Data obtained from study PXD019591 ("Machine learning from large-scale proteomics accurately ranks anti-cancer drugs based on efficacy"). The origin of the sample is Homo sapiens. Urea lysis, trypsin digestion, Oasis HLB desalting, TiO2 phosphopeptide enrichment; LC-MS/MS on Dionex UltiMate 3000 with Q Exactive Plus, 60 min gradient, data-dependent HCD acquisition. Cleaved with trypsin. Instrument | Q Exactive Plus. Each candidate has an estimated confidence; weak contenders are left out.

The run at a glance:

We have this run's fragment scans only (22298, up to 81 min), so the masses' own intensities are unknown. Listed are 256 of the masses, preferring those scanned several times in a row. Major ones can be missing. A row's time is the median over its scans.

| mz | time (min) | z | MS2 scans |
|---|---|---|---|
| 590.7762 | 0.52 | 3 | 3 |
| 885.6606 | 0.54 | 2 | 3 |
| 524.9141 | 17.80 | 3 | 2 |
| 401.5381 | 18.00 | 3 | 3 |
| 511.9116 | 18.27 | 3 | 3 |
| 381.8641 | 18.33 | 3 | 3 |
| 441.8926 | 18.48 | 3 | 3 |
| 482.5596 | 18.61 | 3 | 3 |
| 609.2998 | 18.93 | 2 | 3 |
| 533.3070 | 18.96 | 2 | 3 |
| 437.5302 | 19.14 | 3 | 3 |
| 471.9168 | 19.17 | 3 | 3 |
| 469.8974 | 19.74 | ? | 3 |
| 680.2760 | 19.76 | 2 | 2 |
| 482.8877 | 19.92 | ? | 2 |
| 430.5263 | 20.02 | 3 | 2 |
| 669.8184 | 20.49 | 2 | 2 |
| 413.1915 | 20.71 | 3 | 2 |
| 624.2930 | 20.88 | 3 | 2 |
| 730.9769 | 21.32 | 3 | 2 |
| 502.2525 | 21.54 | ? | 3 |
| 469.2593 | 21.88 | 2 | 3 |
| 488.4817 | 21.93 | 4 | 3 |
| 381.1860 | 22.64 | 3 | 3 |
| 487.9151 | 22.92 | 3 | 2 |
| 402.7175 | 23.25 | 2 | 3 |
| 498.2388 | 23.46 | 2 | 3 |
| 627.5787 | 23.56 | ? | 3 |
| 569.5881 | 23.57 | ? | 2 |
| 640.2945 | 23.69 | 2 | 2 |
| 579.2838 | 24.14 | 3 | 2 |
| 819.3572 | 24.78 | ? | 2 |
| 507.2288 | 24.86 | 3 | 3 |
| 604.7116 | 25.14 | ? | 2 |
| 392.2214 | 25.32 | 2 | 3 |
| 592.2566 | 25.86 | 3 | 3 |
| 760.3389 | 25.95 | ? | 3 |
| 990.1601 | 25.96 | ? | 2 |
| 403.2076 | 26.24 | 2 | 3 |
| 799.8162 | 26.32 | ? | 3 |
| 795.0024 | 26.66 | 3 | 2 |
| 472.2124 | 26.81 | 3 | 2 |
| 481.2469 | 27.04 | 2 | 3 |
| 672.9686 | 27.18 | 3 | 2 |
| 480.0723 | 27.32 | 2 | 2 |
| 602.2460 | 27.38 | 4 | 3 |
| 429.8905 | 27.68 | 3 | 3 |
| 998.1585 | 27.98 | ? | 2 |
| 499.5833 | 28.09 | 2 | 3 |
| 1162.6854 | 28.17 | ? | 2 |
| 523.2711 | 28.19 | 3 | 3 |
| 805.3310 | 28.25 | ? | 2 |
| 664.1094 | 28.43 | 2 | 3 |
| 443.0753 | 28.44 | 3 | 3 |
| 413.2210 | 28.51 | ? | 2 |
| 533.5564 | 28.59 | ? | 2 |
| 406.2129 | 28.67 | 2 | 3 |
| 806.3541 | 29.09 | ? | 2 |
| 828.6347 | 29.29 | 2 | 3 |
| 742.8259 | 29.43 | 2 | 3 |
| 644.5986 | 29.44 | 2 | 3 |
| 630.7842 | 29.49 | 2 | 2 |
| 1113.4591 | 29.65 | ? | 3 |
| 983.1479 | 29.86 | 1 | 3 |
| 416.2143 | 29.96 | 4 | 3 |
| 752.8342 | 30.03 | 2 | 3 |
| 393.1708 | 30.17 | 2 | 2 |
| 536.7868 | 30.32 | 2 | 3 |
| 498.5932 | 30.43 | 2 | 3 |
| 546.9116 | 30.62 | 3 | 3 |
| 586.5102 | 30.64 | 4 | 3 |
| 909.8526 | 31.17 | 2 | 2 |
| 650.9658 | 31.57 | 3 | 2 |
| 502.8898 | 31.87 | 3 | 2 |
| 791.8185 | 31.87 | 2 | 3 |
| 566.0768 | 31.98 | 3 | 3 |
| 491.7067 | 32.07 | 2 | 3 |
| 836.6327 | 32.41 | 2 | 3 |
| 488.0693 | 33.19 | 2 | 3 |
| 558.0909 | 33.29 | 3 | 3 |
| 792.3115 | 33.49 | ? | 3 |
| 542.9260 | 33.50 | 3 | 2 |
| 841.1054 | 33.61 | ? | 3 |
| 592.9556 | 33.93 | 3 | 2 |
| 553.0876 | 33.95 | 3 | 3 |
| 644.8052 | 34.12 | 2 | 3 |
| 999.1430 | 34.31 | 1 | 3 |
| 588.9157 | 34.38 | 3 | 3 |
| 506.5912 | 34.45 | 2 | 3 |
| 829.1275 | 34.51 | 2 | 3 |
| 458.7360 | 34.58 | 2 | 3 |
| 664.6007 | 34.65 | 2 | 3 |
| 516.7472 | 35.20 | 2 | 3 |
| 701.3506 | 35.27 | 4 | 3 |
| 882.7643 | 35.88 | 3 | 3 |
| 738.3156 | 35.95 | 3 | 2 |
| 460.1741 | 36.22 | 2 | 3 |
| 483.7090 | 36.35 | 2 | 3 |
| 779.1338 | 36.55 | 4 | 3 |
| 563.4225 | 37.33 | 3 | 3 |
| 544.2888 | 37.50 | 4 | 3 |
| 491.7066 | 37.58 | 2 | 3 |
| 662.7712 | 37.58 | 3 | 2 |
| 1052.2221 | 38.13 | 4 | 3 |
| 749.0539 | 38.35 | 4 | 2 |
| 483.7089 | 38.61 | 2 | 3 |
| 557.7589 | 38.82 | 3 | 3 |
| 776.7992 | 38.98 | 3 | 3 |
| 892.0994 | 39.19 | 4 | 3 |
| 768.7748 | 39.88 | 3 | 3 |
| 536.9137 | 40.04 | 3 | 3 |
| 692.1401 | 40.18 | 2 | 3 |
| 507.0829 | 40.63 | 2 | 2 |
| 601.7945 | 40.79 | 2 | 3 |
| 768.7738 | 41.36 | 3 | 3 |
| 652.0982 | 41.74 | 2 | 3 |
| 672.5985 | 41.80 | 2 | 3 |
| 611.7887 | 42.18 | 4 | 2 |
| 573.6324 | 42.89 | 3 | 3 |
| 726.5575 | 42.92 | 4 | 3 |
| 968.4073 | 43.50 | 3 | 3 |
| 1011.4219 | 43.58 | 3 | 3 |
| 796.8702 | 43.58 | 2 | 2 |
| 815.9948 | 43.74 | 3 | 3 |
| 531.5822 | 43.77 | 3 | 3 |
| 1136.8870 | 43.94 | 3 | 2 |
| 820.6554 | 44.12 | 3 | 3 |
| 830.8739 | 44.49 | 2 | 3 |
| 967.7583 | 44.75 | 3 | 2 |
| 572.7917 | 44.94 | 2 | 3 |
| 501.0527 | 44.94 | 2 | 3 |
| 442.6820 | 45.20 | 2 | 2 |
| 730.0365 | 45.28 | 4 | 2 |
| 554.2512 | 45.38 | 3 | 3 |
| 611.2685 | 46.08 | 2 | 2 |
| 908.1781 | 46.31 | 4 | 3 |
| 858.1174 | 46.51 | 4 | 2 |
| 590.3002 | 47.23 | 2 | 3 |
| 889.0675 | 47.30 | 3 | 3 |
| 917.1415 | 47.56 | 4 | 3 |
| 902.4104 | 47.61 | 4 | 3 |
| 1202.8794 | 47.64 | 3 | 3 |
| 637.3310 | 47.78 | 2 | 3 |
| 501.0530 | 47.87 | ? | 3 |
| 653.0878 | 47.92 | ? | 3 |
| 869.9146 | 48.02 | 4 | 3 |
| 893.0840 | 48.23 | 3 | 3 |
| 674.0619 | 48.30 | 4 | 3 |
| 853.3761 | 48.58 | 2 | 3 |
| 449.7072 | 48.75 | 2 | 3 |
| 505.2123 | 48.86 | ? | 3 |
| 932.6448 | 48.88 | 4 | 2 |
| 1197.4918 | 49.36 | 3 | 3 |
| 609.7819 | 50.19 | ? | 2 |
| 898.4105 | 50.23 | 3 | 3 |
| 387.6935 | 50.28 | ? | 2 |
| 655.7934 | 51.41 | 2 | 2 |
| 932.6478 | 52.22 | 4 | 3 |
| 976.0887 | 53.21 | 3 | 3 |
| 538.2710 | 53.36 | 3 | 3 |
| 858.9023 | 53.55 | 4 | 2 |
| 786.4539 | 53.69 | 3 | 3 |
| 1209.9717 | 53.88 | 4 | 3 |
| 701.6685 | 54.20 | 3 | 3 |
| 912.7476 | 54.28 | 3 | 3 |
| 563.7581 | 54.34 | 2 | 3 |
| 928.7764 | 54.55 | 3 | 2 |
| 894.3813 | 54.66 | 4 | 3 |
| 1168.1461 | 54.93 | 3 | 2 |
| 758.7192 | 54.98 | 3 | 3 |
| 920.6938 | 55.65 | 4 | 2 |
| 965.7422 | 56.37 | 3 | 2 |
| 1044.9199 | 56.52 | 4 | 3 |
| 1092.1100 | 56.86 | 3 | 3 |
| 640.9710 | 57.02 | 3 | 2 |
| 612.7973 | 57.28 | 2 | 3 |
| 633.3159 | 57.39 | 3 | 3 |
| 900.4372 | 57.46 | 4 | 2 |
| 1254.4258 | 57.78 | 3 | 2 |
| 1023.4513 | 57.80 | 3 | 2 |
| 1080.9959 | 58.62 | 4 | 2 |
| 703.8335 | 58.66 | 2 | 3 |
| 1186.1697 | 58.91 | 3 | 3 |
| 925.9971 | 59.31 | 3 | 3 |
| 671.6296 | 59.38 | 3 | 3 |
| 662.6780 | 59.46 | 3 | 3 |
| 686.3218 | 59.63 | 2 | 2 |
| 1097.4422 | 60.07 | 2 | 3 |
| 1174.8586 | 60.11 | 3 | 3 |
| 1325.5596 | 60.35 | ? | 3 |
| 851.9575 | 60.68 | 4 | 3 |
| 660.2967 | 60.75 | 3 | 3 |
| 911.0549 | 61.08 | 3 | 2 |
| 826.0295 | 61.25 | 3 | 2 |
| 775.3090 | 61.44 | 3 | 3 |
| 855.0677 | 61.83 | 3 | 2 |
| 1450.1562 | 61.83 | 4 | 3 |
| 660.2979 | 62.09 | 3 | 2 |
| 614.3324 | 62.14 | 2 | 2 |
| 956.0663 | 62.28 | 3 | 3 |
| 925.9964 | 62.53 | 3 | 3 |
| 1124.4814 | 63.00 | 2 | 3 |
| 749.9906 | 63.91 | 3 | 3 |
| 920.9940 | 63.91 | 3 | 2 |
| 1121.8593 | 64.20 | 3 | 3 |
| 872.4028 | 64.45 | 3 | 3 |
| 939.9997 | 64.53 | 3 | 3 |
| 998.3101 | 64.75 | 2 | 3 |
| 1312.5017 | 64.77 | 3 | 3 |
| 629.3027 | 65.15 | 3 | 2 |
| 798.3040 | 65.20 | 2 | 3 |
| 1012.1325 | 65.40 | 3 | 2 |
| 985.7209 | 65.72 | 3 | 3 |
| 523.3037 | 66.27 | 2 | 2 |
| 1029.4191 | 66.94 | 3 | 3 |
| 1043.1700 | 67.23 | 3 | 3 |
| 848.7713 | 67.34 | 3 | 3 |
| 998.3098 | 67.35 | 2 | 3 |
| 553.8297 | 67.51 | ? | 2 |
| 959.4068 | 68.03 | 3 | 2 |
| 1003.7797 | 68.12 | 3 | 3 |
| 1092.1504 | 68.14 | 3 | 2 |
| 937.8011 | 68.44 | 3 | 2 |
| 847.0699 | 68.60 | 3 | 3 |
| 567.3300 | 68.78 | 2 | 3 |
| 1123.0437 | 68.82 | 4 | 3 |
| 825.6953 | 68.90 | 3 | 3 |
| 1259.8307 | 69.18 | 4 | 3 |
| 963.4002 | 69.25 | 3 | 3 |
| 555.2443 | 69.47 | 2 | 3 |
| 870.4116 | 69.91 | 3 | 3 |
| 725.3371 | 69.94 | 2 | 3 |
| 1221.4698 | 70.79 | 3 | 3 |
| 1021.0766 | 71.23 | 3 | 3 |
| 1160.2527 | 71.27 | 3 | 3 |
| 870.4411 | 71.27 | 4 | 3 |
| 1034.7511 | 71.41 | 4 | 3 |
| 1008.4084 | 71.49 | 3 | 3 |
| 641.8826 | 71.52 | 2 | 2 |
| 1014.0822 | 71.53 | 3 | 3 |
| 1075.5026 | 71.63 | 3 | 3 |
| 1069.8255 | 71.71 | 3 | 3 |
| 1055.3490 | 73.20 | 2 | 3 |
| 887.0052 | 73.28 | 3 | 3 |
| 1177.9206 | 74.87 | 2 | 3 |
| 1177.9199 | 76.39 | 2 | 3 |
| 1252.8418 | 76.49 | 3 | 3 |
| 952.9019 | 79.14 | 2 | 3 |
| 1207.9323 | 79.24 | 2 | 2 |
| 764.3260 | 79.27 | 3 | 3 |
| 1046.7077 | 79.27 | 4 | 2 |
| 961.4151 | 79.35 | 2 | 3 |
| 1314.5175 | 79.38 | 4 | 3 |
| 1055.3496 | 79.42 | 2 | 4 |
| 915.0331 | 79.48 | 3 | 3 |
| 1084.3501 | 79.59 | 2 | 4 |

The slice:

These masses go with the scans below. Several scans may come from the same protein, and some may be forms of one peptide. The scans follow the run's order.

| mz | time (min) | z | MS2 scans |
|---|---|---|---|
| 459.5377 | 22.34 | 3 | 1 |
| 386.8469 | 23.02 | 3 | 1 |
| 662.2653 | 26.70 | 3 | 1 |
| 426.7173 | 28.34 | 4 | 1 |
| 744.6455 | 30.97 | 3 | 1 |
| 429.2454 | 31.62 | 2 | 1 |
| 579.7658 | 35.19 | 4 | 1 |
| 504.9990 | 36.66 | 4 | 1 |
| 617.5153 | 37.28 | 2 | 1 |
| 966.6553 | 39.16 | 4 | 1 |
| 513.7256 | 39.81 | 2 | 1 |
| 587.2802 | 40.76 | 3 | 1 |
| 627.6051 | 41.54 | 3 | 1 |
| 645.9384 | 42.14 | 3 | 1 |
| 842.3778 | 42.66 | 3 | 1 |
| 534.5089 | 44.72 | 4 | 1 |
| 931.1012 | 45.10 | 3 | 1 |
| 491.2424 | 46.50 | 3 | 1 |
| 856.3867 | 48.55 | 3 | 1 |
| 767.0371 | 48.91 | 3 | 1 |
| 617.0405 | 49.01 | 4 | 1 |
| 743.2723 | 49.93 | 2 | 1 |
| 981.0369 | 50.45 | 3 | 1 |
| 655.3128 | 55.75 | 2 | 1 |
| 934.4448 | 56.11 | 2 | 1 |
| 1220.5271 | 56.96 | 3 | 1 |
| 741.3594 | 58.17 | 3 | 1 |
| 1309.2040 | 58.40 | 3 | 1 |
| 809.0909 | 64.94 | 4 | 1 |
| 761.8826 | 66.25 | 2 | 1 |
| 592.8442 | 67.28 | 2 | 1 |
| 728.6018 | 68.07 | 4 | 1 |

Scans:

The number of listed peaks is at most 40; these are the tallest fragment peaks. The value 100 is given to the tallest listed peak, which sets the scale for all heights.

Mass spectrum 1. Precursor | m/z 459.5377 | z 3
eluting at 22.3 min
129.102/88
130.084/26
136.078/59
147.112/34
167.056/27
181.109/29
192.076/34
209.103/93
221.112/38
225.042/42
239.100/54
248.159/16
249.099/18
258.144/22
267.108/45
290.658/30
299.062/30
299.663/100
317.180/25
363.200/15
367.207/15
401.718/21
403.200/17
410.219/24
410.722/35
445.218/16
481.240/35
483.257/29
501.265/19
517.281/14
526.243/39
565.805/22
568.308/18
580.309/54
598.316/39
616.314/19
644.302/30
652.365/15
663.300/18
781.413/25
Fragment annotation: [(147.112, "y1 +K"), (248.159, "y2 +T"), (209.103, "b2 +AH"), (129.102, "y1-H2O"), (130.084, "y1-NH3"), (317.180, "y3-H2O"), (501.265, "y5-H3PO4"), (598.316, "y6-H3PO4"), (299.663, "y6-H3PO4^2"), (526.243, "b5-H2O"), (663.300, "b6-H2O"), (181.109, "a2")]
Assignment: AHTFSHPPS(+79.97)STK - 45% or AHTFSHPPSS(+79.97)TK - 35% or AHTFS(+79.97)HPPSSTK - 5% or something else - 15%

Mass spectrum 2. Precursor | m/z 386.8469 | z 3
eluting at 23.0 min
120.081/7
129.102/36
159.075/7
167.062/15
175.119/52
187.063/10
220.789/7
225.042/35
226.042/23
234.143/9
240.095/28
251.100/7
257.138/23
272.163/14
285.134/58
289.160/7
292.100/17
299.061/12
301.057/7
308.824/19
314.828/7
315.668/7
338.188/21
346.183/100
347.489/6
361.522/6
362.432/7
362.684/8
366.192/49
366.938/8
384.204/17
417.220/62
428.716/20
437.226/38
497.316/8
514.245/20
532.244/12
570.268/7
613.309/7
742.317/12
Fragment annotation: [(175.119, "y1 +R"), (289.160, "y2 +N"), (346.183, "y3 +G"), (417.220, "y4 +A"), (532.244, "y5 +D"), (285.134, "b2 +HF"), (384.204, "b3 +V"), (570.268, "b5 +EG"), (742.317, "b7 +GD"), (514.245, "y5-H2O"), (366.192, "b3-H2O"), (257.138, "a2"), (120.081, "immonium F")]
Assignment: HFVEGGDAGNR - 99%

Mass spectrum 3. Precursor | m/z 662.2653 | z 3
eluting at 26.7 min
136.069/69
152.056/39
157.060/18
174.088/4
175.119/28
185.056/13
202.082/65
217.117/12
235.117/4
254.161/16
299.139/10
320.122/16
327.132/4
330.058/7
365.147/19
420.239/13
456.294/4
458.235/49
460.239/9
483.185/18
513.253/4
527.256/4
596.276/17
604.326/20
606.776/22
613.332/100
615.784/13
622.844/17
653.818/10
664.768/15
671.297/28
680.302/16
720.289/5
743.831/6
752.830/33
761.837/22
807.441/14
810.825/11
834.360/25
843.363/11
Fragment annotation: [(175.119, "y1 +R"), (458.235, "y4 +PAD"), (664.768, "y12^2"), (810.825, "y14^2 +YE"), (202.082, "b2 +SN"), (365.147, "b3 +Y"), (527.256, "y5-H3PO4"), (615.784, "y12-H3PO4^2"), (680.302, "y13-H3PO4^2"), (720.289, "y13-H2O^2"), (761.837, "y14-H3PO4^2"), (843.363, "y15-H3PO4^2"), (185.056, "b2-NH3"), (174.088, "a2")]
Assignment: SNYYEGPHTSHSS(+79.97)PADR - 80% or SNYYEGPHTS(+79.97)HSSPADR - 5% or something else - 15%

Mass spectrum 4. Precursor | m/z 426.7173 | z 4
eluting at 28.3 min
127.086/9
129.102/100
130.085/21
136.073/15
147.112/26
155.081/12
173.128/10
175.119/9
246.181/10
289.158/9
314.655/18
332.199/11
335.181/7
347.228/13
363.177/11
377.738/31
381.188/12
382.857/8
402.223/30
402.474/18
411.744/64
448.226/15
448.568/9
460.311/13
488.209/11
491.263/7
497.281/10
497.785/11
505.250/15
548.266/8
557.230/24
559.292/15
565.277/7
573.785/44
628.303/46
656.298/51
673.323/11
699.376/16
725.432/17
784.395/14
Fragment annotation: [(147.112, "y1 +K"), (246.181, "y2 +V"), (347.228, "y3 +T"), (460.311, "y4 +L"), (725.432, "y7 +GAH"), (411.744, "y8^2 +P"), (488.209, "b4"), (129.102, "y1-H2O"), (130.085, "y1-NH3"), (557.230, "b5-H3PO4"), (656.298, "b6-H3PO4"), (784.395, "b7-H3PO4"), (573.785, "b11-H3PO4^2"), (402.223, "parent-H3PO4^4"), (127.086, "internal PG-CO"), (155.081, "internal PG"), (363.177, "internal PGAH"), (402.474, "parent-H3PO4^4 13C")]
Assignment: SREDS(+79.97)VKPGAHLTVK - 90% or S(+79.97)REDSVKPGAHLTVK - 5%

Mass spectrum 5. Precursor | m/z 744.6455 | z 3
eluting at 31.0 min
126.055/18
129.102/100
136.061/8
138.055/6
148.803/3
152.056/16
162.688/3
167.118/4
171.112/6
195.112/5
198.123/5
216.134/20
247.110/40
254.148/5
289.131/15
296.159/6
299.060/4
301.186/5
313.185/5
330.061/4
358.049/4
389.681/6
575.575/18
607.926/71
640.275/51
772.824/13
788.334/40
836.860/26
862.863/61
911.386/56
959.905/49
Fragment annotation: [(247.110, "y2 +PM"), (389.681, "y6^2"), (216.134, "b2 +SK"), (313.185, "b3 +P"), (254.148, "b5^2 +PP"), (862.863, "y14-H3PO4^2"), (911.386, "y15-H3PO4^2"), (959.905, "y16-H3PO4^2"), (198.123, "b2-H2O"), (296.159, "b3-NH3")]
Assignment: SKPPPTYES(+79.97)EEEDKC(+57.02)KPM - 50% or SKPPPT(+79.97)YESEEEDKC(+57.02)KPM - 40%

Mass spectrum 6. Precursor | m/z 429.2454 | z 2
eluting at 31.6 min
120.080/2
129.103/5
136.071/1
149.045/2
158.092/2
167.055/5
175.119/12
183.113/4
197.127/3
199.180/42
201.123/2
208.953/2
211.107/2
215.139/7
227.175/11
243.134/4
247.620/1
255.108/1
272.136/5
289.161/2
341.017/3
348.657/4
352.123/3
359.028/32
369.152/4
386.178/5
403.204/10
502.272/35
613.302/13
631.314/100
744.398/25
Fragment annotation: [(175.119, "y1 +R"), (289.161, "y2 +N"), (403.204, "y3 +N"), (502.272, "y4 +V"), (631.314, "y5 +E"), (744.398, "y6 +L"), (227.175, "b2 +LL"), (158.092, "y1-NH3"), (272.136, "y2-NH3"), (386.178, "y3-NH3"), (613.302, "y5-H2O"), (199.180, "a2"), (215.139, "internal LE-CO"), (243.134, "internal LE")]
Assignment: LLEVNNR - 99%

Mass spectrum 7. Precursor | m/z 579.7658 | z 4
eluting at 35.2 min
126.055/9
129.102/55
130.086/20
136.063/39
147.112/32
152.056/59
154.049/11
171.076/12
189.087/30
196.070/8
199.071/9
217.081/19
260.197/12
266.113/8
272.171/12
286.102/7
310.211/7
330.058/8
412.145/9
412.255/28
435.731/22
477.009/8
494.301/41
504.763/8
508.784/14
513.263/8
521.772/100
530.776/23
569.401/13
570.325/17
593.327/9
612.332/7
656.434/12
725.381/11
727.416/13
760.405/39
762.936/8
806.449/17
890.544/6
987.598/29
Fragment annotation: [(147.112, "y1 +K"), (260.197, "y2 +L"), (569.401, "y5 +PLV"), (656.434, "y6 +S"), (890.544, "y8 +PH"), (987.598, "y9 +P"), (494.301, "y9^2"), (727.416, "y14^2"), (762.936, "y15^2 +A"), (806.449, "y16^2 +S"), (570.325, "y17^3 +P"), (217.081, "b2 +SE"), (129.102, "y1-H2O"), (130.086, "y1-NH3"), (199.071, "b2-H2O"), (286.102, "b3-H3PO4"), (189.087, "a2"), (310.211, "internal PLV")]
Assignment: SES(+79.97)GS(+79.97)PSAGGHSKPPHSPLVLK - 80% or S(+79.97)ESGS(+79.97)PSAGGHSKPPHSPLVLK - 10%

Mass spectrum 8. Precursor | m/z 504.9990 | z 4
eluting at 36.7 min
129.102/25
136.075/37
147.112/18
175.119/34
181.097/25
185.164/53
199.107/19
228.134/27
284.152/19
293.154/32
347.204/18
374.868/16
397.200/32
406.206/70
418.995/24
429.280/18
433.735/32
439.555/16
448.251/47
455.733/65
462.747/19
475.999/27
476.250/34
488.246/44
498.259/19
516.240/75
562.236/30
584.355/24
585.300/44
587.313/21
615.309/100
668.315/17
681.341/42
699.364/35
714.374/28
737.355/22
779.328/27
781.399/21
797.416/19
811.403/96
Fragment annotation: [(175.119, "y1 +R"), (347.204, "y3 +AT"), (448.251, "y4 +T"), (293.154, "y5^2 +H"), (811.403, "y7 +PE"), (406.206, "y7^2"), (462.747, "y8^2 +L"), (374.868, "y10^3 +PT"), (516.240, "b4"), (615.309, "b5 +V"), (714.374, "b6 +V"), (284.152, "y5-H2O^2"), (397.200, "y7-H2O^2"), (797.416, "b7-H3PO4"), (498.259, "b9-H3PO4^2"), (488.246, "a4"), (587.313, "a5"), (181.097, "internal PT-H2O"), (199.107, "internal PT")]
Assignment: TREEVVT(+79.97)PTLPEHTATR - 95%

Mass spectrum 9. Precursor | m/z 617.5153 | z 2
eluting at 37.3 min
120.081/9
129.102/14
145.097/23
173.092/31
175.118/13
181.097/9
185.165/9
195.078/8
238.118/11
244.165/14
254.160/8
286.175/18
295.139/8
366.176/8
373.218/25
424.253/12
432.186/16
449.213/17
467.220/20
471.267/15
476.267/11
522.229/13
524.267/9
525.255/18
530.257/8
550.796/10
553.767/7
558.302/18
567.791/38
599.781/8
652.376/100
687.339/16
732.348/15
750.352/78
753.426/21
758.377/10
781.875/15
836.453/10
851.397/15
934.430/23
Fragment annotation: none
Assignment: unidentified

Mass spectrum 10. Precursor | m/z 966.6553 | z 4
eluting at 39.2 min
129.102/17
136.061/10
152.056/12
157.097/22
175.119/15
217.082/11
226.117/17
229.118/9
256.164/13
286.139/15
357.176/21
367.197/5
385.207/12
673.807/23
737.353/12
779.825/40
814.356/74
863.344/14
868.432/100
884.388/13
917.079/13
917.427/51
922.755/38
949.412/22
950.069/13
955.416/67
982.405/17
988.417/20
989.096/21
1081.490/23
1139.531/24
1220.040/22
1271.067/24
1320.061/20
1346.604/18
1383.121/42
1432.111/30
Fragment annotation: [(175.119, "y1 +R"), (226.117, "y3^2 +FE"), (737.353, "y6 +ASQ"), (1081.490, "y9 +SQE"), (1346.604, "y11 +HQ"), (673.807, "y11^2"), (863.344, "y14^2 +PS(+79.97)D"), (157.097, "b2 +VG"), (256.164, "b3 +V"), (385.207, "b4 +E"), (814.356, "y14-H3PO4^2"), (1320.061, "y24-H3PO4^2"), (367.197, "b4-H2O"), (884.388, "b9-H2O"), (129.102, "a2"), (286.139, "internal GVE"), (357.176, "internal GVEA")]
Assignment: VGVEASEETPQTSSSSARPGT(+79.97)PS(+79.97)DHQSQEASQFER - 20% or VGVEASEETPQTS(+79.97)SSSARPGTPS(+79.97)DHQSQEASQFER - 15% or VGVEASEETPQTSS(+79.97)SSARPGTPS(+79.97)DHQSQEASQFER - 10% or VGVEASEETPQTSSS(+79.97)SARPGTPS(+79.97)DHQSQEASQFER - 10% or something else - 45%

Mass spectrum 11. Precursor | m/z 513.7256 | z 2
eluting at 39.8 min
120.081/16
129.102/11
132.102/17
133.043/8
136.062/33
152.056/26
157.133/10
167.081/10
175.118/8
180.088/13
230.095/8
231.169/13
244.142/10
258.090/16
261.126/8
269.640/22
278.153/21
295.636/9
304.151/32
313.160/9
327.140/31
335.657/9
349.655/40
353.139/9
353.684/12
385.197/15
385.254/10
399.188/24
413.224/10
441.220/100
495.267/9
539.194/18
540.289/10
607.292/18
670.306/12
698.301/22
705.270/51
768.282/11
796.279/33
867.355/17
Fragment annotation: [(132.102, "y1 +L"), (231.169, "y2 +V"), (244.142, "b2 +SR"), (539.194, "b4 +S(+79.97)Q"), (796.279, "b6 +PC(+57.02)"), (313.160, "b3-H3PO4"), (441.220, "b4-H3PO4"), (269.640, "b5-H3PO4^2"), (698.301, "b6-H3PO4"), (349.655, "b6-H3PO4^2"), (399.188, "b7-H3PO4^2"), (768.282, "a6"), (230.095, "internal PC(+57.02)-CO"), (258.090, "internal PC(+57.02)"), (133.043, "immonium C(cam)")]
Assignment: SRS(+79.97)QPC(+57.02)VL - 85% or S(+79.97)RSQPC(+57.02)VL - 10%

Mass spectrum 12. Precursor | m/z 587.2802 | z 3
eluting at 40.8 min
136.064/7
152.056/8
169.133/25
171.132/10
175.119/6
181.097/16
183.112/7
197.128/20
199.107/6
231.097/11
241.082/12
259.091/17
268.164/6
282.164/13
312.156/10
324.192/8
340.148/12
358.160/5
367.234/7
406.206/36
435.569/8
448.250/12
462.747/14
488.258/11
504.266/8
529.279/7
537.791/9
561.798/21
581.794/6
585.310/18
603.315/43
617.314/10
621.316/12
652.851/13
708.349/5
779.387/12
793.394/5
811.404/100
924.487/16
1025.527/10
Against scan 8, the neutral mass is about 257.15 Da lighter. The peaks in common include that scan's y1, y4, y7, y7^2 and y8^2. Moved by the same mass: that scan's b4 to 259.091 (b2 here), b5 to 358.160 (b3 here).
Fragment annotation: [(175.119, "y1 +R"), (448.250, "y4 +TAT"), (585.310, "y5 +H"), (811.404, "y7 +PE"), (406.206, "y7^2"), (924.487, "y8 +L"), (462.747, "y8^2"), (1025.527, "y9 +T"), (561.798, "y10^2 +P"), (259.091, "b2 +EE"), (358.160, "b3 +V"), (793.394, "y7-H2O"), (504.266, "y9-H2O^2"), (603.315, "y11-H3PO4^2"), (652.851, "y12-H3PO4^2"), (241.082, "b2-H2O"), (340.148, "b3-H2O"), (231.097, "a2"), (181.097, "internal PT-H2O"), (199.107, "internal PT")]
Assignment: EEVVT(+79.97)PTLPEHTATR - 99%

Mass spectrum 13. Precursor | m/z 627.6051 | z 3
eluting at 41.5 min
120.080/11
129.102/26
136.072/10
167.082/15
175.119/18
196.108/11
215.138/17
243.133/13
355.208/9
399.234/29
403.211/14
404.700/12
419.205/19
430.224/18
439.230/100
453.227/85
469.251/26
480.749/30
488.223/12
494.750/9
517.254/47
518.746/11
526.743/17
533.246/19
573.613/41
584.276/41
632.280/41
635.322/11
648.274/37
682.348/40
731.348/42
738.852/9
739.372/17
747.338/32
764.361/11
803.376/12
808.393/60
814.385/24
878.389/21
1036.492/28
Fragment annotation: [(175.119, "y1 +R"), (403.211, "y3 +PM"), (517.254, "y4 +N"), (632.280, "y5 +D"), (731.348, "y6 +V"), (878.389, "y7 +M(+15.99)"), (488.223, "y8^2 +P"), (243.133, "b2 +IE"), (399.234, "b3 +R"), (682.348, "b6 +PGE"), (739.372, "b7 +G"), (814.385, "y7-CH4SO"), (808.393, "b8-H3PO4"), (404.700, "b8-H3PO4^2"), (453.227, "b9-H3PO4^2"), (526.743, "b10-H3PO4^2"), (215.138, "a2")]
Assignment: IERPGEGS(+79.97)PM(+15.99)VDNPMR - 50% or IERPGEGS(+79.97)PMVDNPM(+15.99)R - 45%

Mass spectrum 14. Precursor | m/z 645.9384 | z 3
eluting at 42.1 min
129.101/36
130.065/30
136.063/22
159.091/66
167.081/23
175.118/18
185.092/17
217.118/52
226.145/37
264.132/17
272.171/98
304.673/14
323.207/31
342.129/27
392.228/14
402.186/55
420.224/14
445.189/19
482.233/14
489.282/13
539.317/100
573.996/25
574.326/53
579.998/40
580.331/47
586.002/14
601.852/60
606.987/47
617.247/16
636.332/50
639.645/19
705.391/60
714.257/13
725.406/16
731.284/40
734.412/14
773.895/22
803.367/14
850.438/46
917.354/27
Fragment annotation: [(217.118, "y2 +PT"), (539.317, "y5 +PPK"), (803.367, "y7 +PS(+79.97)"), (402.186, "y7^2"), (731.284, "b6"), (917.354, "b7 +W"), (304.673, "y6-H3PO4^2"), (705.391, "y7-H3PO4"), (342.129, "b3-NH3"), (714.257, "b6-NH3"), (323.207, "internal PPK"), (159.091, "immonium W")]
Assignment: DKDDQEWESPS(+79.97)PPKPT - 90%

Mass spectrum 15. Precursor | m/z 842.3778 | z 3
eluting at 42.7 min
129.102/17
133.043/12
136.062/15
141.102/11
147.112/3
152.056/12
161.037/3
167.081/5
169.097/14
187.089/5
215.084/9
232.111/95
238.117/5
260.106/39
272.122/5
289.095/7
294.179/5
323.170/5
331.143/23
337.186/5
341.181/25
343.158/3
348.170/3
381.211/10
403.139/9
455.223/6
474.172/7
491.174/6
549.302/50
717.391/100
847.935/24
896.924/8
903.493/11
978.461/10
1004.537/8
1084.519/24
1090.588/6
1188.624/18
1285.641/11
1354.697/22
Fragment annotation: [(147.112, "y1 +K"), (294.179, "y2 +F"), (381.211, "y3 +S"), (549.302, "y5 +PA"), (717.391, "y7 +PA"), (903.493, "y9 +SV"), (1004.537, "y10 +T"), (1188.624, "y12 +PS"), (896.924, "y17^2"), (260.106, "b2 +C(+57.02)V"), (331.143, "b3 +A"), (491.174, "b4 +C(+57.02)"), (129.102, "y1-H2O"), (1354.697, "y14-H3PO4"), (847.935, "y17-H3PO4^2"), (1084.519, "y21-H3PO4^2"), (133.043, "a1"), (232.111, "a2"), (141.102, "internal PA-CO"), (169.097, "internal PA"), (289.095, "internal C(+57.02)Q"), (337.186, "internal PAPA"), (341.181, "internal PDK"), (403.139, "internal C(+57.02)QN"), (455.223, "internal NPDK"), (474.172, "internal AC(+57.02)QN")]
Assignment: C(+57.02)VAC(+57.02)QNPDKPS(+79.97)PSTSVPAPASFK - 98%

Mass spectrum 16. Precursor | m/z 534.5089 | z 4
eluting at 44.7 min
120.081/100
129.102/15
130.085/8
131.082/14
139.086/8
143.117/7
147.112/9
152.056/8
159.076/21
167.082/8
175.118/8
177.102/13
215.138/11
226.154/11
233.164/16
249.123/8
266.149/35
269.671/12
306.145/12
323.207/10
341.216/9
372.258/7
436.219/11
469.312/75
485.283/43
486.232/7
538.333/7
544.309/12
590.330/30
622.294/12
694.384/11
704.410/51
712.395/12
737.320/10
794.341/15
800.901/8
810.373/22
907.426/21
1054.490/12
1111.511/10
Fragment annotation: [(147.112, "y1 +K"), (372.258, "y3 +PK"), (469.312, "y4 +P"), (810.373, "y7 +SSS(+79.97)"), (159.076, "b2 +TG"), (306.145, "b3 +F"), (129.102, "y1-H2O"), (130.085, "y1-NH3"), (538.333, "y5-H3PO4"), (269.671, "y5-H3PO4^2"), (712.395, "y7-H3PO4"), (131.082, "a2"), (226.154, "internal PK"), (323.207, "internal PPK"), (120.081, "immonium F")]
Assignment: TGFLGEHGQLDGLSSS(+79.97)PPKK - 85% or something else - 15%

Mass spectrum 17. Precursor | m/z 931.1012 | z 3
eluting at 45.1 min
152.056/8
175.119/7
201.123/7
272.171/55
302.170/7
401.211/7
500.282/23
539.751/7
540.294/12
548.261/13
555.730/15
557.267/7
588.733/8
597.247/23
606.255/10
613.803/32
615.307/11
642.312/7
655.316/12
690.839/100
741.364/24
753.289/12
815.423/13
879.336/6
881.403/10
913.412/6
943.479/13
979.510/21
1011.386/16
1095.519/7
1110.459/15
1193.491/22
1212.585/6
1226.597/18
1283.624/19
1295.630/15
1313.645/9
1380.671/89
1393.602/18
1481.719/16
Fragment annotation: [(175.119, "y1 +R"), (272.171, "y2 +P"), (401.211, "y3 +E"), (500.282, "y4 +V"), (615.307, "y5 +D"), (815.423, "y7 +TV"), (943.479, "y8 +Q"), (1226.597, "y11 +PGE"), (613.803, "y11^2"), (1283.624, "y12 +G"), (642.312, "y12^2"), (1380.671, "y13 +P"), (690.839, "y13^2"), (1481.719, "y14 +T"), (741.364, "y14^2"), (753.289, "b6"), (1011.386, "b9 +GSN"), (1110.459, "b10 +V"), (555.730, "b10^2"), (606.255, "b11^2 +T"), (655.316, "b6-H3PO4"), (879.336, "b8-H2O"), (913.412, "b9-H3PO4"), (1193.491, "b11-H2O"), (557.267, "b11-H3PO4^2"), (597.247, "b11-H2O^2"), (1212.585, "b12-H3PO4"), (1313.645, "b13-H3PO4"), (1393.602, "b13-H2O"), (201.123, "internal VT"), (302.170, "internal TVT")]
Assignment: RSNS(+79.97)IDGSNVTVTPGPGEQTVDVEPR - 55% or RS(+79.97)NSIDGSNVTVTPGPGEQTVDVEPR - 45%

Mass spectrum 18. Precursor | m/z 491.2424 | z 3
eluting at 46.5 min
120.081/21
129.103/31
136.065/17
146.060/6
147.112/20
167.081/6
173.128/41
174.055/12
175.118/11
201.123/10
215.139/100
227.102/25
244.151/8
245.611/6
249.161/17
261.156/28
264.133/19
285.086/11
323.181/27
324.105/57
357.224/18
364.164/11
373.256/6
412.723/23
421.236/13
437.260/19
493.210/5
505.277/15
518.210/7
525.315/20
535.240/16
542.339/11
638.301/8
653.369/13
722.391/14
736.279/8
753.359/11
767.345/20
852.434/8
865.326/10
Fragment annotation: [(147.112, "y1 +K"), (261.156, "y2 +N"), (505.277, "y4 +LM"), (201.123, "b2 +SL"), (357.224, "b3 +R"), (525.315, "b5 +PA"), (653.369, "b6 +Q"), (129.103, "y1-H2O"), (722.391, "b7-H3PO4"), (173.128, "a2"), (120.081, "immonium F")]
Assignment: SLRPAQS(+79.97)FLMNK - 99%

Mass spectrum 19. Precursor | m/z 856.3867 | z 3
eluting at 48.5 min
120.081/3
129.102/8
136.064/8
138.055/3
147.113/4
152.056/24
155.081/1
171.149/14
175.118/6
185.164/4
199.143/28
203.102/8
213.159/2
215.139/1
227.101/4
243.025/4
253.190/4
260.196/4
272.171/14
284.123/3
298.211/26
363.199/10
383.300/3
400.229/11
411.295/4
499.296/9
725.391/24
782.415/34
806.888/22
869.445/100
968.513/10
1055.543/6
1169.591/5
Fragment annotation: [(175.118, "y1 +R"), (272.171, "y2 +P"), (400.229, "y3 +Q"), (499.296, "y4 +V"), (725.391, "y6 +PE"), (363.199, "y6^2"), (782.415, "y7 +G"), (869.445, "y8 +S"), (968.513, "y9 +V"), (1055.543, "y10 +S"), (1169.591, "y11 +N"), (199.143, "b2 +VV"), (298.211, "b3 +V"), (411.295, "b4 +I"), (171.149, "a2"), (383.300, "a4"), (155.081, "internal GP"), (185.164, "internal VI-CO"), (213.159, "internal VI"), (227.101, "internal PE"), (284.123, "internal GPE")]
Assignment: VVVISSSEDS(+79.97)DAENSVSGPEVQPR - 30% or VVVISS(+79.97)SEDSDAENSVSGPEVQPR - 25% or VVVISSS(+79.97)EDSDAENSVSGPEVQPR - 25% or VVVIS(+79.97)SSEDSDAENSVSGPEVQPR - 20%

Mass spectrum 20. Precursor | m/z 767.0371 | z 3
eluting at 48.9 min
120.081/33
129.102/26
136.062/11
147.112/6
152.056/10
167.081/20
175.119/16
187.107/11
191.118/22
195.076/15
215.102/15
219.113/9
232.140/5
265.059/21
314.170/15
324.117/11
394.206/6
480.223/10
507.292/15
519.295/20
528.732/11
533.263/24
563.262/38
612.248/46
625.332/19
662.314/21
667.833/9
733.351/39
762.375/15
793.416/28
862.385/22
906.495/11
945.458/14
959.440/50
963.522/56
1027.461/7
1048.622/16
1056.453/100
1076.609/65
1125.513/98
Fragment annotation: [(175.119, "y1 +R"), (533.263, "y5"), (662.314, "y6 +E"), (733.351, "y7 +A"), (862.385, "y8 +E"), (959.440, "y9 +P"), (480.223, "y9^2"), (612.248, "y11^2 +PS(+79.97)"), (625.332, "b7"), (793.416, "b9 +PA"), (906.495, "b10 +L"), (963.522, "b11 +G"), (1076.609, "b12 +L"), (1125.513, "y11-H3PO4"), (563.262, "y11-H3PO4^2"), (187.107, "internal VD-CO"), (215.102, "internal VD"), (265.059, "internal PS(+79.97)"), (394.206, "internal PAGPA"), (507.292, "internal PAGPAL")]
Assignment: KAEAPAGPALGLPS(+79.97)PEAESGVDR - 99%

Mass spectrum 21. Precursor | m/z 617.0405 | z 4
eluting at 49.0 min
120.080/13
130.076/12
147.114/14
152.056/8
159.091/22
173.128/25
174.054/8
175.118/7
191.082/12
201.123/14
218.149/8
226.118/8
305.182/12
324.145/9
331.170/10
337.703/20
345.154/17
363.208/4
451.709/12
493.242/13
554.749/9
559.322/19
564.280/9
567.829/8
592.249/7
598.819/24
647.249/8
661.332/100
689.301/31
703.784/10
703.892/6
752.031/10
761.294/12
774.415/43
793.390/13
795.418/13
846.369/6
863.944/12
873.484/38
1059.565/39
Fragment annotation: [(147.114, "y1 +K"), (218.149, "y2 +A"), (305.182, "y3 +S"), (493.242, "y5 +GM"), (564.280, "y6 +A"), (661.332, "y7 +P"), (331.170, "y7^2"), (774.415, "y8 +L"), (873.484, "y9 +V"), (1059.565, "y10 +W"), (598.819, "y11^2 +H"), (201.123, "b2 +LS"), (846.369, "b15^2"), (795.418, "y16-H3PO4^2"), (863.944, "y17-H3PO4^2"), (173.128, "a2"), (226.118, "internal PAG"), (324.145, "internal HW"), (159.091, "immonium W")]
Assignment: LSSESHHGGS(+79.97)PIHWVLPAGMSAK - 98%

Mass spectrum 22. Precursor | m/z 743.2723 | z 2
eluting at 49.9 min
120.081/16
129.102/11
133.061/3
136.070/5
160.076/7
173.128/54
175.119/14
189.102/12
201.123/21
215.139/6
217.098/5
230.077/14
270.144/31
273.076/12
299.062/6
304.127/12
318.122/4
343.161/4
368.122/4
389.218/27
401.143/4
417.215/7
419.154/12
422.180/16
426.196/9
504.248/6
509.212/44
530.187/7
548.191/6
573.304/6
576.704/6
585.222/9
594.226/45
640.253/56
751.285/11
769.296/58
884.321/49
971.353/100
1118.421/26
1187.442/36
Fragment annotation: [(175.119, "y1 +R"), (422.180, "y3 +SC(+57.02)"), (509.212, "y4 +S"), (640.253, "y5 +M"), (769.296, "y6 +E"), (884.321, "y7 +D"), (971.353, "y8 +S"), (1118.421, "y9 +F"), (201.123, "b2 +SL"), (368.122, "b3 +S(+79.97)"), (318.122, "y2-NH3"), (751.285, "y6-H2O"), (1187.442, "y10-H3PO4"), (594.226, "y10-H3PO4^2"), (270.144, "b3-H3PO4"), (417.215, "b4-H3PO4"), (504.248, "b5-H3PO4"), (173.128, "a2"), (120.081, "immonium F")]
Assignment: SLS(+79.97)FSDEMSSC(+57.02)R - 99%

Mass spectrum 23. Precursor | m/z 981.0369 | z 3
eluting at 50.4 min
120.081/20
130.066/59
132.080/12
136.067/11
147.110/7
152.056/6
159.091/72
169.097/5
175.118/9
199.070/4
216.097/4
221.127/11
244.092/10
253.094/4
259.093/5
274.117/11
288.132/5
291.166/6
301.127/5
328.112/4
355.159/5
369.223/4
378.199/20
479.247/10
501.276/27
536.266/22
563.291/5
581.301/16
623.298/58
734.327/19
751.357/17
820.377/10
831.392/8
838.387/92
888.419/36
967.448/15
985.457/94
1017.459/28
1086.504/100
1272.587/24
Fragment annotation: [(291.166, "y3 +GSK"), (378.199, "y4 +S"), (479.247, "y5 +T"), (536.266, "y6 +G"), (623.298, "y7 +S"), (751.357, "y8 +Q"), (838.387, "y9 +S"), (985.457, "y10 +F"), (1086.504, "y11 +T"), (1272.587, "y12 +W"), (734.327, "y8-NH3"), (820.377, "y9-H2O"), (967.448, "y10-H2O"), (216.097, "internal SQ"), (244.092, "internal NE"), (253.094, "internal DH"), (259.093, "internal EE"), (274.117, "internal SW"), (288.132, "internal WT"), (301.127, "internal WN"), (120.081, "immonium F"), (159.091, "immonium W")]
Assignment: GNSS(+79.97)DHEGC(+57.02)WNEESWTFSQSGTSGSK - 45% or GNS(+79.97)SDHEGC(+57.02)WNEESWTFSQSGTSGSK - 40% or GNSSDHEGC(+57.02)WNEES(+79.97)WTFSQSGTSGSK - 5%

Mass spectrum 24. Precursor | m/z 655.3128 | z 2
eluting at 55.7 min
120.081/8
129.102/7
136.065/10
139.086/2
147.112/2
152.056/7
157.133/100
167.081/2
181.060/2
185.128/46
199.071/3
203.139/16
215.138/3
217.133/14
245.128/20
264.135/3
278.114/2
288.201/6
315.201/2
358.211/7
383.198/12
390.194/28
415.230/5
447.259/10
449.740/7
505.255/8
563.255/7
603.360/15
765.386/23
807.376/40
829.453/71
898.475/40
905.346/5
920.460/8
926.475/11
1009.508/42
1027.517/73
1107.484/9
Fragment annotation: [(203.139, "y2 +LA"), (447.259, "y4 +PF"), (603.360, "y5 +R"), (829.453, "y7 +PE"), (415.230, "y7^2"), (563.255, "y9^2 +ES(+79.97)"), (185.128, "b2 +AL"), (1107.484, "b9"), (898.475, "y8-H3PO4"), (449.740, "y8-H3PO4^2"), (1027.517, "y9-H3PO4"), (765.386, "b7-H3PO4"), (1009.508, "b9-H3PO4"), (505.255, "b9-H3PO4^2"), (157.133, "a2"), (217.133, "internal PF-CO"), (245.128, "internal PF"), (358.211, "internal PFL"), (120.081, "immonium F")]
Assignment: ALES(+79.97)PERPFLA - 99%

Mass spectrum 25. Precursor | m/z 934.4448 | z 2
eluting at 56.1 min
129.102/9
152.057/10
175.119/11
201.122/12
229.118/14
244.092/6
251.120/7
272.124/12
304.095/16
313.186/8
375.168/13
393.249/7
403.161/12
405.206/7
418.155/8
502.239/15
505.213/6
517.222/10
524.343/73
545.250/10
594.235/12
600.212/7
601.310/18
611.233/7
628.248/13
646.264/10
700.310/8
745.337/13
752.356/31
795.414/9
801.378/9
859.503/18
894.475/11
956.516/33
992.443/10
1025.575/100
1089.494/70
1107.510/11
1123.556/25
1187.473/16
Fragment annotation: [(524.343, "y5"), (859.503, "y8 +PTH"), (1123.556, "y10 +PS(+79.97)"), (229.118, "b2 +VE"), (646.264, "b6"), (745.337, "b7 +V"), (1025.575, "y10-H3PO4"), (201.122, "a2"), (393.249, "internal PPVV"), (418.155, "internal SSEN")]
Assignment: VESSENVPS(+79.97)PTHPPVVI - 90%

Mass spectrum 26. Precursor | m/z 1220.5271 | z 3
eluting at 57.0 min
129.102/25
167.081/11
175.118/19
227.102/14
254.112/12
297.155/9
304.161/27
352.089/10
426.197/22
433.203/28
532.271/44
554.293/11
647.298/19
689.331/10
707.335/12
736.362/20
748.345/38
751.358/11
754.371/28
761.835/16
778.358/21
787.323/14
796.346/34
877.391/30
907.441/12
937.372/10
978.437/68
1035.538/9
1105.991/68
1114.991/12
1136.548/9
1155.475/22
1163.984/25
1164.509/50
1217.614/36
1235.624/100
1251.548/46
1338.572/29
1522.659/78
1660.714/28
Fragment annotation: [(175.118, "y1 +R"), (304.161, "y2 +E"), (433.203, "y3 +E"), (532.271, "y4 +V"), (647.298, "y5 +D"), (748.345, "y6 +T"), (877.391, "y7 +E"), (978.437, "y8 +T"), (1164.509, "y9 +W"), (1251.548, "y10 +S"), (1338.572, "y11 +S"), (1522.659, "y13 +PS"), (761.835, "y13^2"), (937.372, "y16^2 +PSS(+79.97)"), (554.293, "b6"), (754.371, "b8 +AE"), (1136.548, "b12"), (1235.624, "b13 +V"), (796.346, "y14-H3PO4^2"), (1163.984, "y21-H3PO4^2"), (736.362, "b8-H2O"), (1217.614, "b13-H2O"), (227.102, "internal EP"), (297.155, "internal PGAA"), (352.089, "internal S(+79.97)PS"), (426.197, "internal PGAAE")]
Assignment: EAKPGAAEPEVGVPSSLS(+79.97)PSS(+79.97)PSSSWTETDVEER - 65% or EAKPGAAEPEVGVPSS(+79.97)LSPSS(+79.97)PSSSWTETDVEER - 15% or EAKPGAAEPEVGVPS(+79.97)SLSPSS(+79.97)PSSSWTETDVEER - 10%

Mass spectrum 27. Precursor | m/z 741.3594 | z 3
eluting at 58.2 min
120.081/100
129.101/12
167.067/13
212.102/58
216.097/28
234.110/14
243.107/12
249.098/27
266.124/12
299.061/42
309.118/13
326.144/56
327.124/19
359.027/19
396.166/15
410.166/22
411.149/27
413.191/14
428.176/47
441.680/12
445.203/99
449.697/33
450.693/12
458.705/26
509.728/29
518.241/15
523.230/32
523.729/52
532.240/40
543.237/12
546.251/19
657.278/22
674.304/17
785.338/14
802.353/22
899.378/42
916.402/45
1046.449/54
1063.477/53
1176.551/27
Fragment annotation: [(234.110, "y2 +NT"), (445.203, "y4 +PN"), (546.251, "y5 +T"), (266.124, "b2 +QH"), (413.191, "b3 +F"), (674.304, "b5 +FN"), (802.353, "b6 +Q"), (916.402, "b7 +N"), (458.705, "b7^2"), (1063.477, "b8 +F"), (532.240, "b8^2"), (1176.551, "b9 +L"), (216.097, "y2-H2O"), (428.176, "y4-NH3"), (249.098, "b2-NH3"), (396.166, "b3-NH3"), (543.237, "b4-NH3"), (657.278, "b5-NH3"), (785.338, "b6-NH3"), (899.378, "b7-NH3"), (449.697, "b7-H2O^2"), (1046.449, "b8-NH3"), (523.230, "b8-H2O^2"), (523.729, "b8-NH3^2"), (212.102, "internal PN"), (243.107, "internal NQ"), (326.144, "internal PNN"), (120.081, "immonium F")]
Assignment: QHFFNQNFLLTAQSTPNNT - 99%

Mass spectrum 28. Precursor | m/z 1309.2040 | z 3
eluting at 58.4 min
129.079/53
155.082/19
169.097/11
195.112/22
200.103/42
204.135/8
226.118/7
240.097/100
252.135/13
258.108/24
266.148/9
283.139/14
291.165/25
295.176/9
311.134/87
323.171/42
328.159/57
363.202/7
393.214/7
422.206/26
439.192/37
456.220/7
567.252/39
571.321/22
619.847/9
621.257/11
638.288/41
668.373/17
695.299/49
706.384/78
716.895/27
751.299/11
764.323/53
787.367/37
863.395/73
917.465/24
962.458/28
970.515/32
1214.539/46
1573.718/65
Fragment annotation: [(204.135, "y2 +GK"), (291.165, "y3 +S"), (422.206, "y4 +M"), (638.288, "y6 +SE"), (695.299, "y7 +G"), (258.108, "b2 +EQ"), (621.257, "y6-NH3"), (764.323, "y8-H3PO4"), (863.395, "y9-H3PO4"), (962.458, "y10-H3PO4"), (240.097, "b2-H2O"), (311.134, "b3-H2O"), (439.192, "b4-H2O"), (567.252, "b5-H2O"), (200.103, "internal QA"), (328.159, "internal QAQ"), (456.220, "internal QAQQ")]
Assignment: EQAQQAGLDDEVPHGQESDLFS(+79.97)ETSSVVS(+79.97)GSEMSGK - 20% or EQAQQAGLDDEVPHGQESDLFS(+79.97)ETSSVVSGS(+79.97)EMSGK - 15% or EQAQQAGLDDEVPHGQESDLFSET(+79.97)SSVVS(+79.97)GSEMSGK - 10% or EQAQQAGLDDEVPHGQESDLFSET(+79.97)SSVVSGS(+79.97)EMSGK - 10% or something else - 45%

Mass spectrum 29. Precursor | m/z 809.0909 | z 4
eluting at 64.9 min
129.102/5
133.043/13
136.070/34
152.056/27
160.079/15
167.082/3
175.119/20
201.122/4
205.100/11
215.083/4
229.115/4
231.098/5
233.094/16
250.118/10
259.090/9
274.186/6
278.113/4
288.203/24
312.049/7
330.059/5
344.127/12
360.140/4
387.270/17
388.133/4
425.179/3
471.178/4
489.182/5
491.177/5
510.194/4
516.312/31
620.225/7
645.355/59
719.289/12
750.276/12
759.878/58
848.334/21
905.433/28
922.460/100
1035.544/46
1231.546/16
Fragment annotation: [(175.119, "y1 +R"), (274.186, "y2 +V"), (387.270, "y3 +L"), (516.312, "y4 +E"), (645.355, "y5 +E"), (922.460, "y7 +NY"), (1035.544, "y8 +I"), (233.094, "b2 +MT"), (491.177, "b4 +EE"), (620.225, "b5 +E"), (719.289, "b6 +V"), (848.334, "b7 +E"), (905.433, "y7-NH3"), (215.083, "b2-H2O"), (344.127, "b3-H2O"), (205.100, "a2"), (231.098, "internal TE"), (250.118, "internal NY-CO"), (259.090, "internal EE"), (278.113, "internal NY"), (360.140, "internal TEE"), (388.133, "internal EEE"), (489.182, "internal TEEE"), (133.043, "immonium C(cam)")]
Assignment: MTEEEVEMLVAGHEDS(+79.97)NGC(+57.02)INYEELVR - 90%

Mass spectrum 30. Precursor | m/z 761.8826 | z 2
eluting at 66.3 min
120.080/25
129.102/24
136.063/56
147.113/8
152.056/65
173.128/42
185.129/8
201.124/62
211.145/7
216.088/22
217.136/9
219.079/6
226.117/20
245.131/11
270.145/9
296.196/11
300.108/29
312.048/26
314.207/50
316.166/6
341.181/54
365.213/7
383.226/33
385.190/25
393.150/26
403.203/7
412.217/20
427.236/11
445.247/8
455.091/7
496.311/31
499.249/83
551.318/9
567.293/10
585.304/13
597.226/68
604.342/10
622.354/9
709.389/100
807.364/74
Fragment annotation: [(597.226, "y5"), (807.364, "y7 +PL"), (201.124, "b2 +SI"), (314.207, "b3 +L"), (445.247, "b4 +M"), (499.249, "y5-H3PO4"), (709.389, "y7-H3PO4"), (296.196, "b3-H2O"), (427.236, "b4-H2O"), (585.304, "b6-H2O"), (173.128, "a2"), (211.145, "internal IP"), (217.136, "internal LM-CO"), (245.131, "internal LM"), (316.166, "internal LMA"), (341.181, "internal PDK"), (403.203, "internal LMAS"), (412.217, "internal PDKA"), (551.318, "internal PLPDK"), (622.354, "internal PLPDKA")]
Assignment: SILMASIPLPDKAS(+79.97) - 85% or something else - 15%

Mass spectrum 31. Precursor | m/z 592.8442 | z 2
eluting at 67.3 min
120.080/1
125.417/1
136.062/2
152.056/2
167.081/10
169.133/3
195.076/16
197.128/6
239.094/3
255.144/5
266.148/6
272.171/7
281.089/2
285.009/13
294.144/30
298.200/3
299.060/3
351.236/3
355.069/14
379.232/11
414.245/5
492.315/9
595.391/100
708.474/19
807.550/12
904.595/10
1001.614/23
Fragment annotation: [(272.171, "y2 +PR"), (595.391, "y5 +PLI"), (298.200, "y5^2"), (708.474, "y6 +I"), (807.550, "y7 +V"), (904.595, "y8 +P"), (281.089, "b2 +LS(+79.97)"), (255.144, "y2-NH3"), (379.232, "b4-H3PO4"), (492.315, "b5-H3PO4"), (169.133, "internal PV-CO"), (197.128, "internal PV")]
Assignment: LS(+79.97)PVIPLIPR - 99%

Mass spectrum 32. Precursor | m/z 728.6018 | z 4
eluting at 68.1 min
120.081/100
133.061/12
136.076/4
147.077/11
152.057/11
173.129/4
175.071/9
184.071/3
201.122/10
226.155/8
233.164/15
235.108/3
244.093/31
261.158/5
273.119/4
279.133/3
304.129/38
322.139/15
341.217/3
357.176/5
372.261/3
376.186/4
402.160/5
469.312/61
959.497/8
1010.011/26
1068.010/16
Fragment annotation: [(372.261, "y3 +PKK"), (469.312, "y4 +P"), (1068.010, "y20^2"), (175.071, "b2 +SS"), (322.139, "b3 +F"), (304.129, "b3-H2O"), (147.077, "a2"), (173.129, "internal VT-CO"), (201.122, "internal VT"), (226.155, "internal PK"), (233.164, "internal FL-CO"), (235.108, "internal SF"), (244.093, "internal DQ"), (261.158, "internal FL"), (357.176, "internal LDQ"), (376.186, "internal FLD"), (120.081, "immonium F")]
Assignment: SSFLDQVTGFLGEHGQLDGLSSS(+79.97)PPKK - 35% or SSFLDQVTGFLGEHGQLDGLS(+79.97)SSPPKK - 15% or SSFLDQVTGFLGEHGQLDGLSS(+79.97)SPPKK - 10% or something else - 40%

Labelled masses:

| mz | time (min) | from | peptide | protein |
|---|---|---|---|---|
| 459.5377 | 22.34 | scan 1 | AHTFSHPPS(+79.97)STK (site uncertain) | TBC1D4 |
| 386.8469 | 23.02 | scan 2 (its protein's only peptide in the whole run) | HFVEGGDAGNR | RPL7 (rests on one peptide) |
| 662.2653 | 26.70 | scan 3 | SNYYEGPHTSHSS(+79.97)PADR (site uncertain) | NXT2 |
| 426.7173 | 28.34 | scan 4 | SREDS(+79.97)VKPGAHLTVK (site uncertain) | HNRNPA3 |
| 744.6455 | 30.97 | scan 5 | SKPPPTYES(+79.97)EEEDKC(+57.02)KPM (site uncertain) | BRD4 |
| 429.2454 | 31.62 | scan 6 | LLEVNNR | ARPC2 |
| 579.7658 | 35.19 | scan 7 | SES(+79.97)GS(+79.97)PSAGGHSKPPHSPLVLK (site uncertain) | MYC |
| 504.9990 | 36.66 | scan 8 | TREEVVT(+79.97)PTLPEHTATR | NXT2 |
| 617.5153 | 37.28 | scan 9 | no label | - |
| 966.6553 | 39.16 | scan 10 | VGVEASEETPQTSSSSARPGT(+79.97)PS(+79.97)DHQSQEASQFER (only a guess) | GIGYF2, if the peptide is right |
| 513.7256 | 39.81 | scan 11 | SRS(+79.97)QPC(+57.02)VL (site uncertain) | FAM53B |
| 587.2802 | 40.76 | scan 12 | EEVVT(+79.97)PTLPEHTATR | NXT2 |
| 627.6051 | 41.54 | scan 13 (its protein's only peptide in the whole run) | IERPGEGS(+79.97)PM(+15.99)VDNPMR (site uncertain) | UHRF1 (rests on one peptide) |
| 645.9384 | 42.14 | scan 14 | DKDDQEWESPS(+79.97)PPKPT | DAP |
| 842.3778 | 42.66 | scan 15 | C(+57.02)VAC(+57.02)QNPDKPS(+79.97)PSTSVPAPASFK | RANBP2 |
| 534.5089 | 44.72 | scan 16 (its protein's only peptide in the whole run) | TGFLGEHGQLDGLSSS(+79.97)PPKK | UBXN7 (rests on one peptide) |
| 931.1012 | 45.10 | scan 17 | RSNS(+79.97)IDGSNVTVTPGPGEQTVDVEPR (site uncertain) | TRERF1 |
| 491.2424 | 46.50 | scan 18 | SLRPAQS(+79.97)FLMNK | EIF4G2 |
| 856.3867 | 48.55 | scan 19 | VVVISSSEDS(+79.97)DAENSVSGPEVQPR (site uncertain) | a variant or close relative of PML |
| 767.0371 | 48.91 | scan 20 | KAEAPAGPALGLPS(+79.97)PEAESGVDR | NCBP3 |
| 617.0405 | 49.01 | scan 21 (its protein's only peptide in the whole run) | LSSESHHGGS(+79.97)PIHWVLPAGMSAK | YTHDC1 (rests on one peptide) |
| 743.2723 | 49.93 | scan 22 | SLS(+79.97)FSDEMSSC(+57.02)R | FAM53B |
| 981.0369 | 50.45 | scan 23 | GNSS(+79.97)DHEGC(+57.02)WNEESWTFSQSGTSGSK (site uncertain) | BBX |
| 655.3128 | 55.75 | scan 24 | ALES(+79.97)PERPFLA | PGK1 |
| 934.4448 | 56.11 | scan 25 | VESSENVPS(+79.97)PTHPPVVI | ZC3H11A |
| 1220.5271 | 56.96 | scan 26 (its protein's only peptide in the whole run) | EAKPGAAEPEVGVPSSLS(+79.97)PSS(+79.97)PSSSWTETDVEER (site uncertain) | PDE12 (rests on one peptide) |
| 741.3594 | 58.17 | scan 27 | QHFFNQNFLLTAQSTPNNT | NXT2 (or a close relative) |
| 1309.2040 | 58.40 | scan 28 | EQAQQAGLDDEVPHGQESDLFS(+79.97)ETSSVVS(+79.97)GSEMSGK (only a guess) | ELP1, if the peptide is right |
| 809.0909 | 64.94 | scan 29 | MTEEEVEMLVAGHEDS(+79.97)NGC(+57.02)INYEELVR | MYL6 |
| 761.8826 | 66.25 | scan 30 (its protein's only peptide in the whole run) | SILMASIPLPDKAS(+79.97) | PNP (rests on one peptide) |
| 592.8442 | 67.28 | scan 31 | LS(+79.97)PVIPLIPR | KMT2D |
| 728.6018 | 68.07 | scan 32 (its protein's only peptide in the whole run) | SSFLDQVTGFLGEHGQLDGLSSS(+79.97)PPKK (only a guess) | UBXN7, if the peptide is right (rests on one peptide) |

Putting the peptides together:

- Scans 3, 8, 12 and 27: 4 peptides of Isoform 3 of NTF2-related export protein 2 (NXT2, Q9NPJ8-3). These scans cover residues 20-53 and 162-180 of its 197 residues. 1 of the peptides could also come from a close relative.
- Scans 11 and 22: 2 peptides of Protein FAM53B (FAM53B, Q14153). These scans cover residues 116-127 and 266-273 of its 422 residues.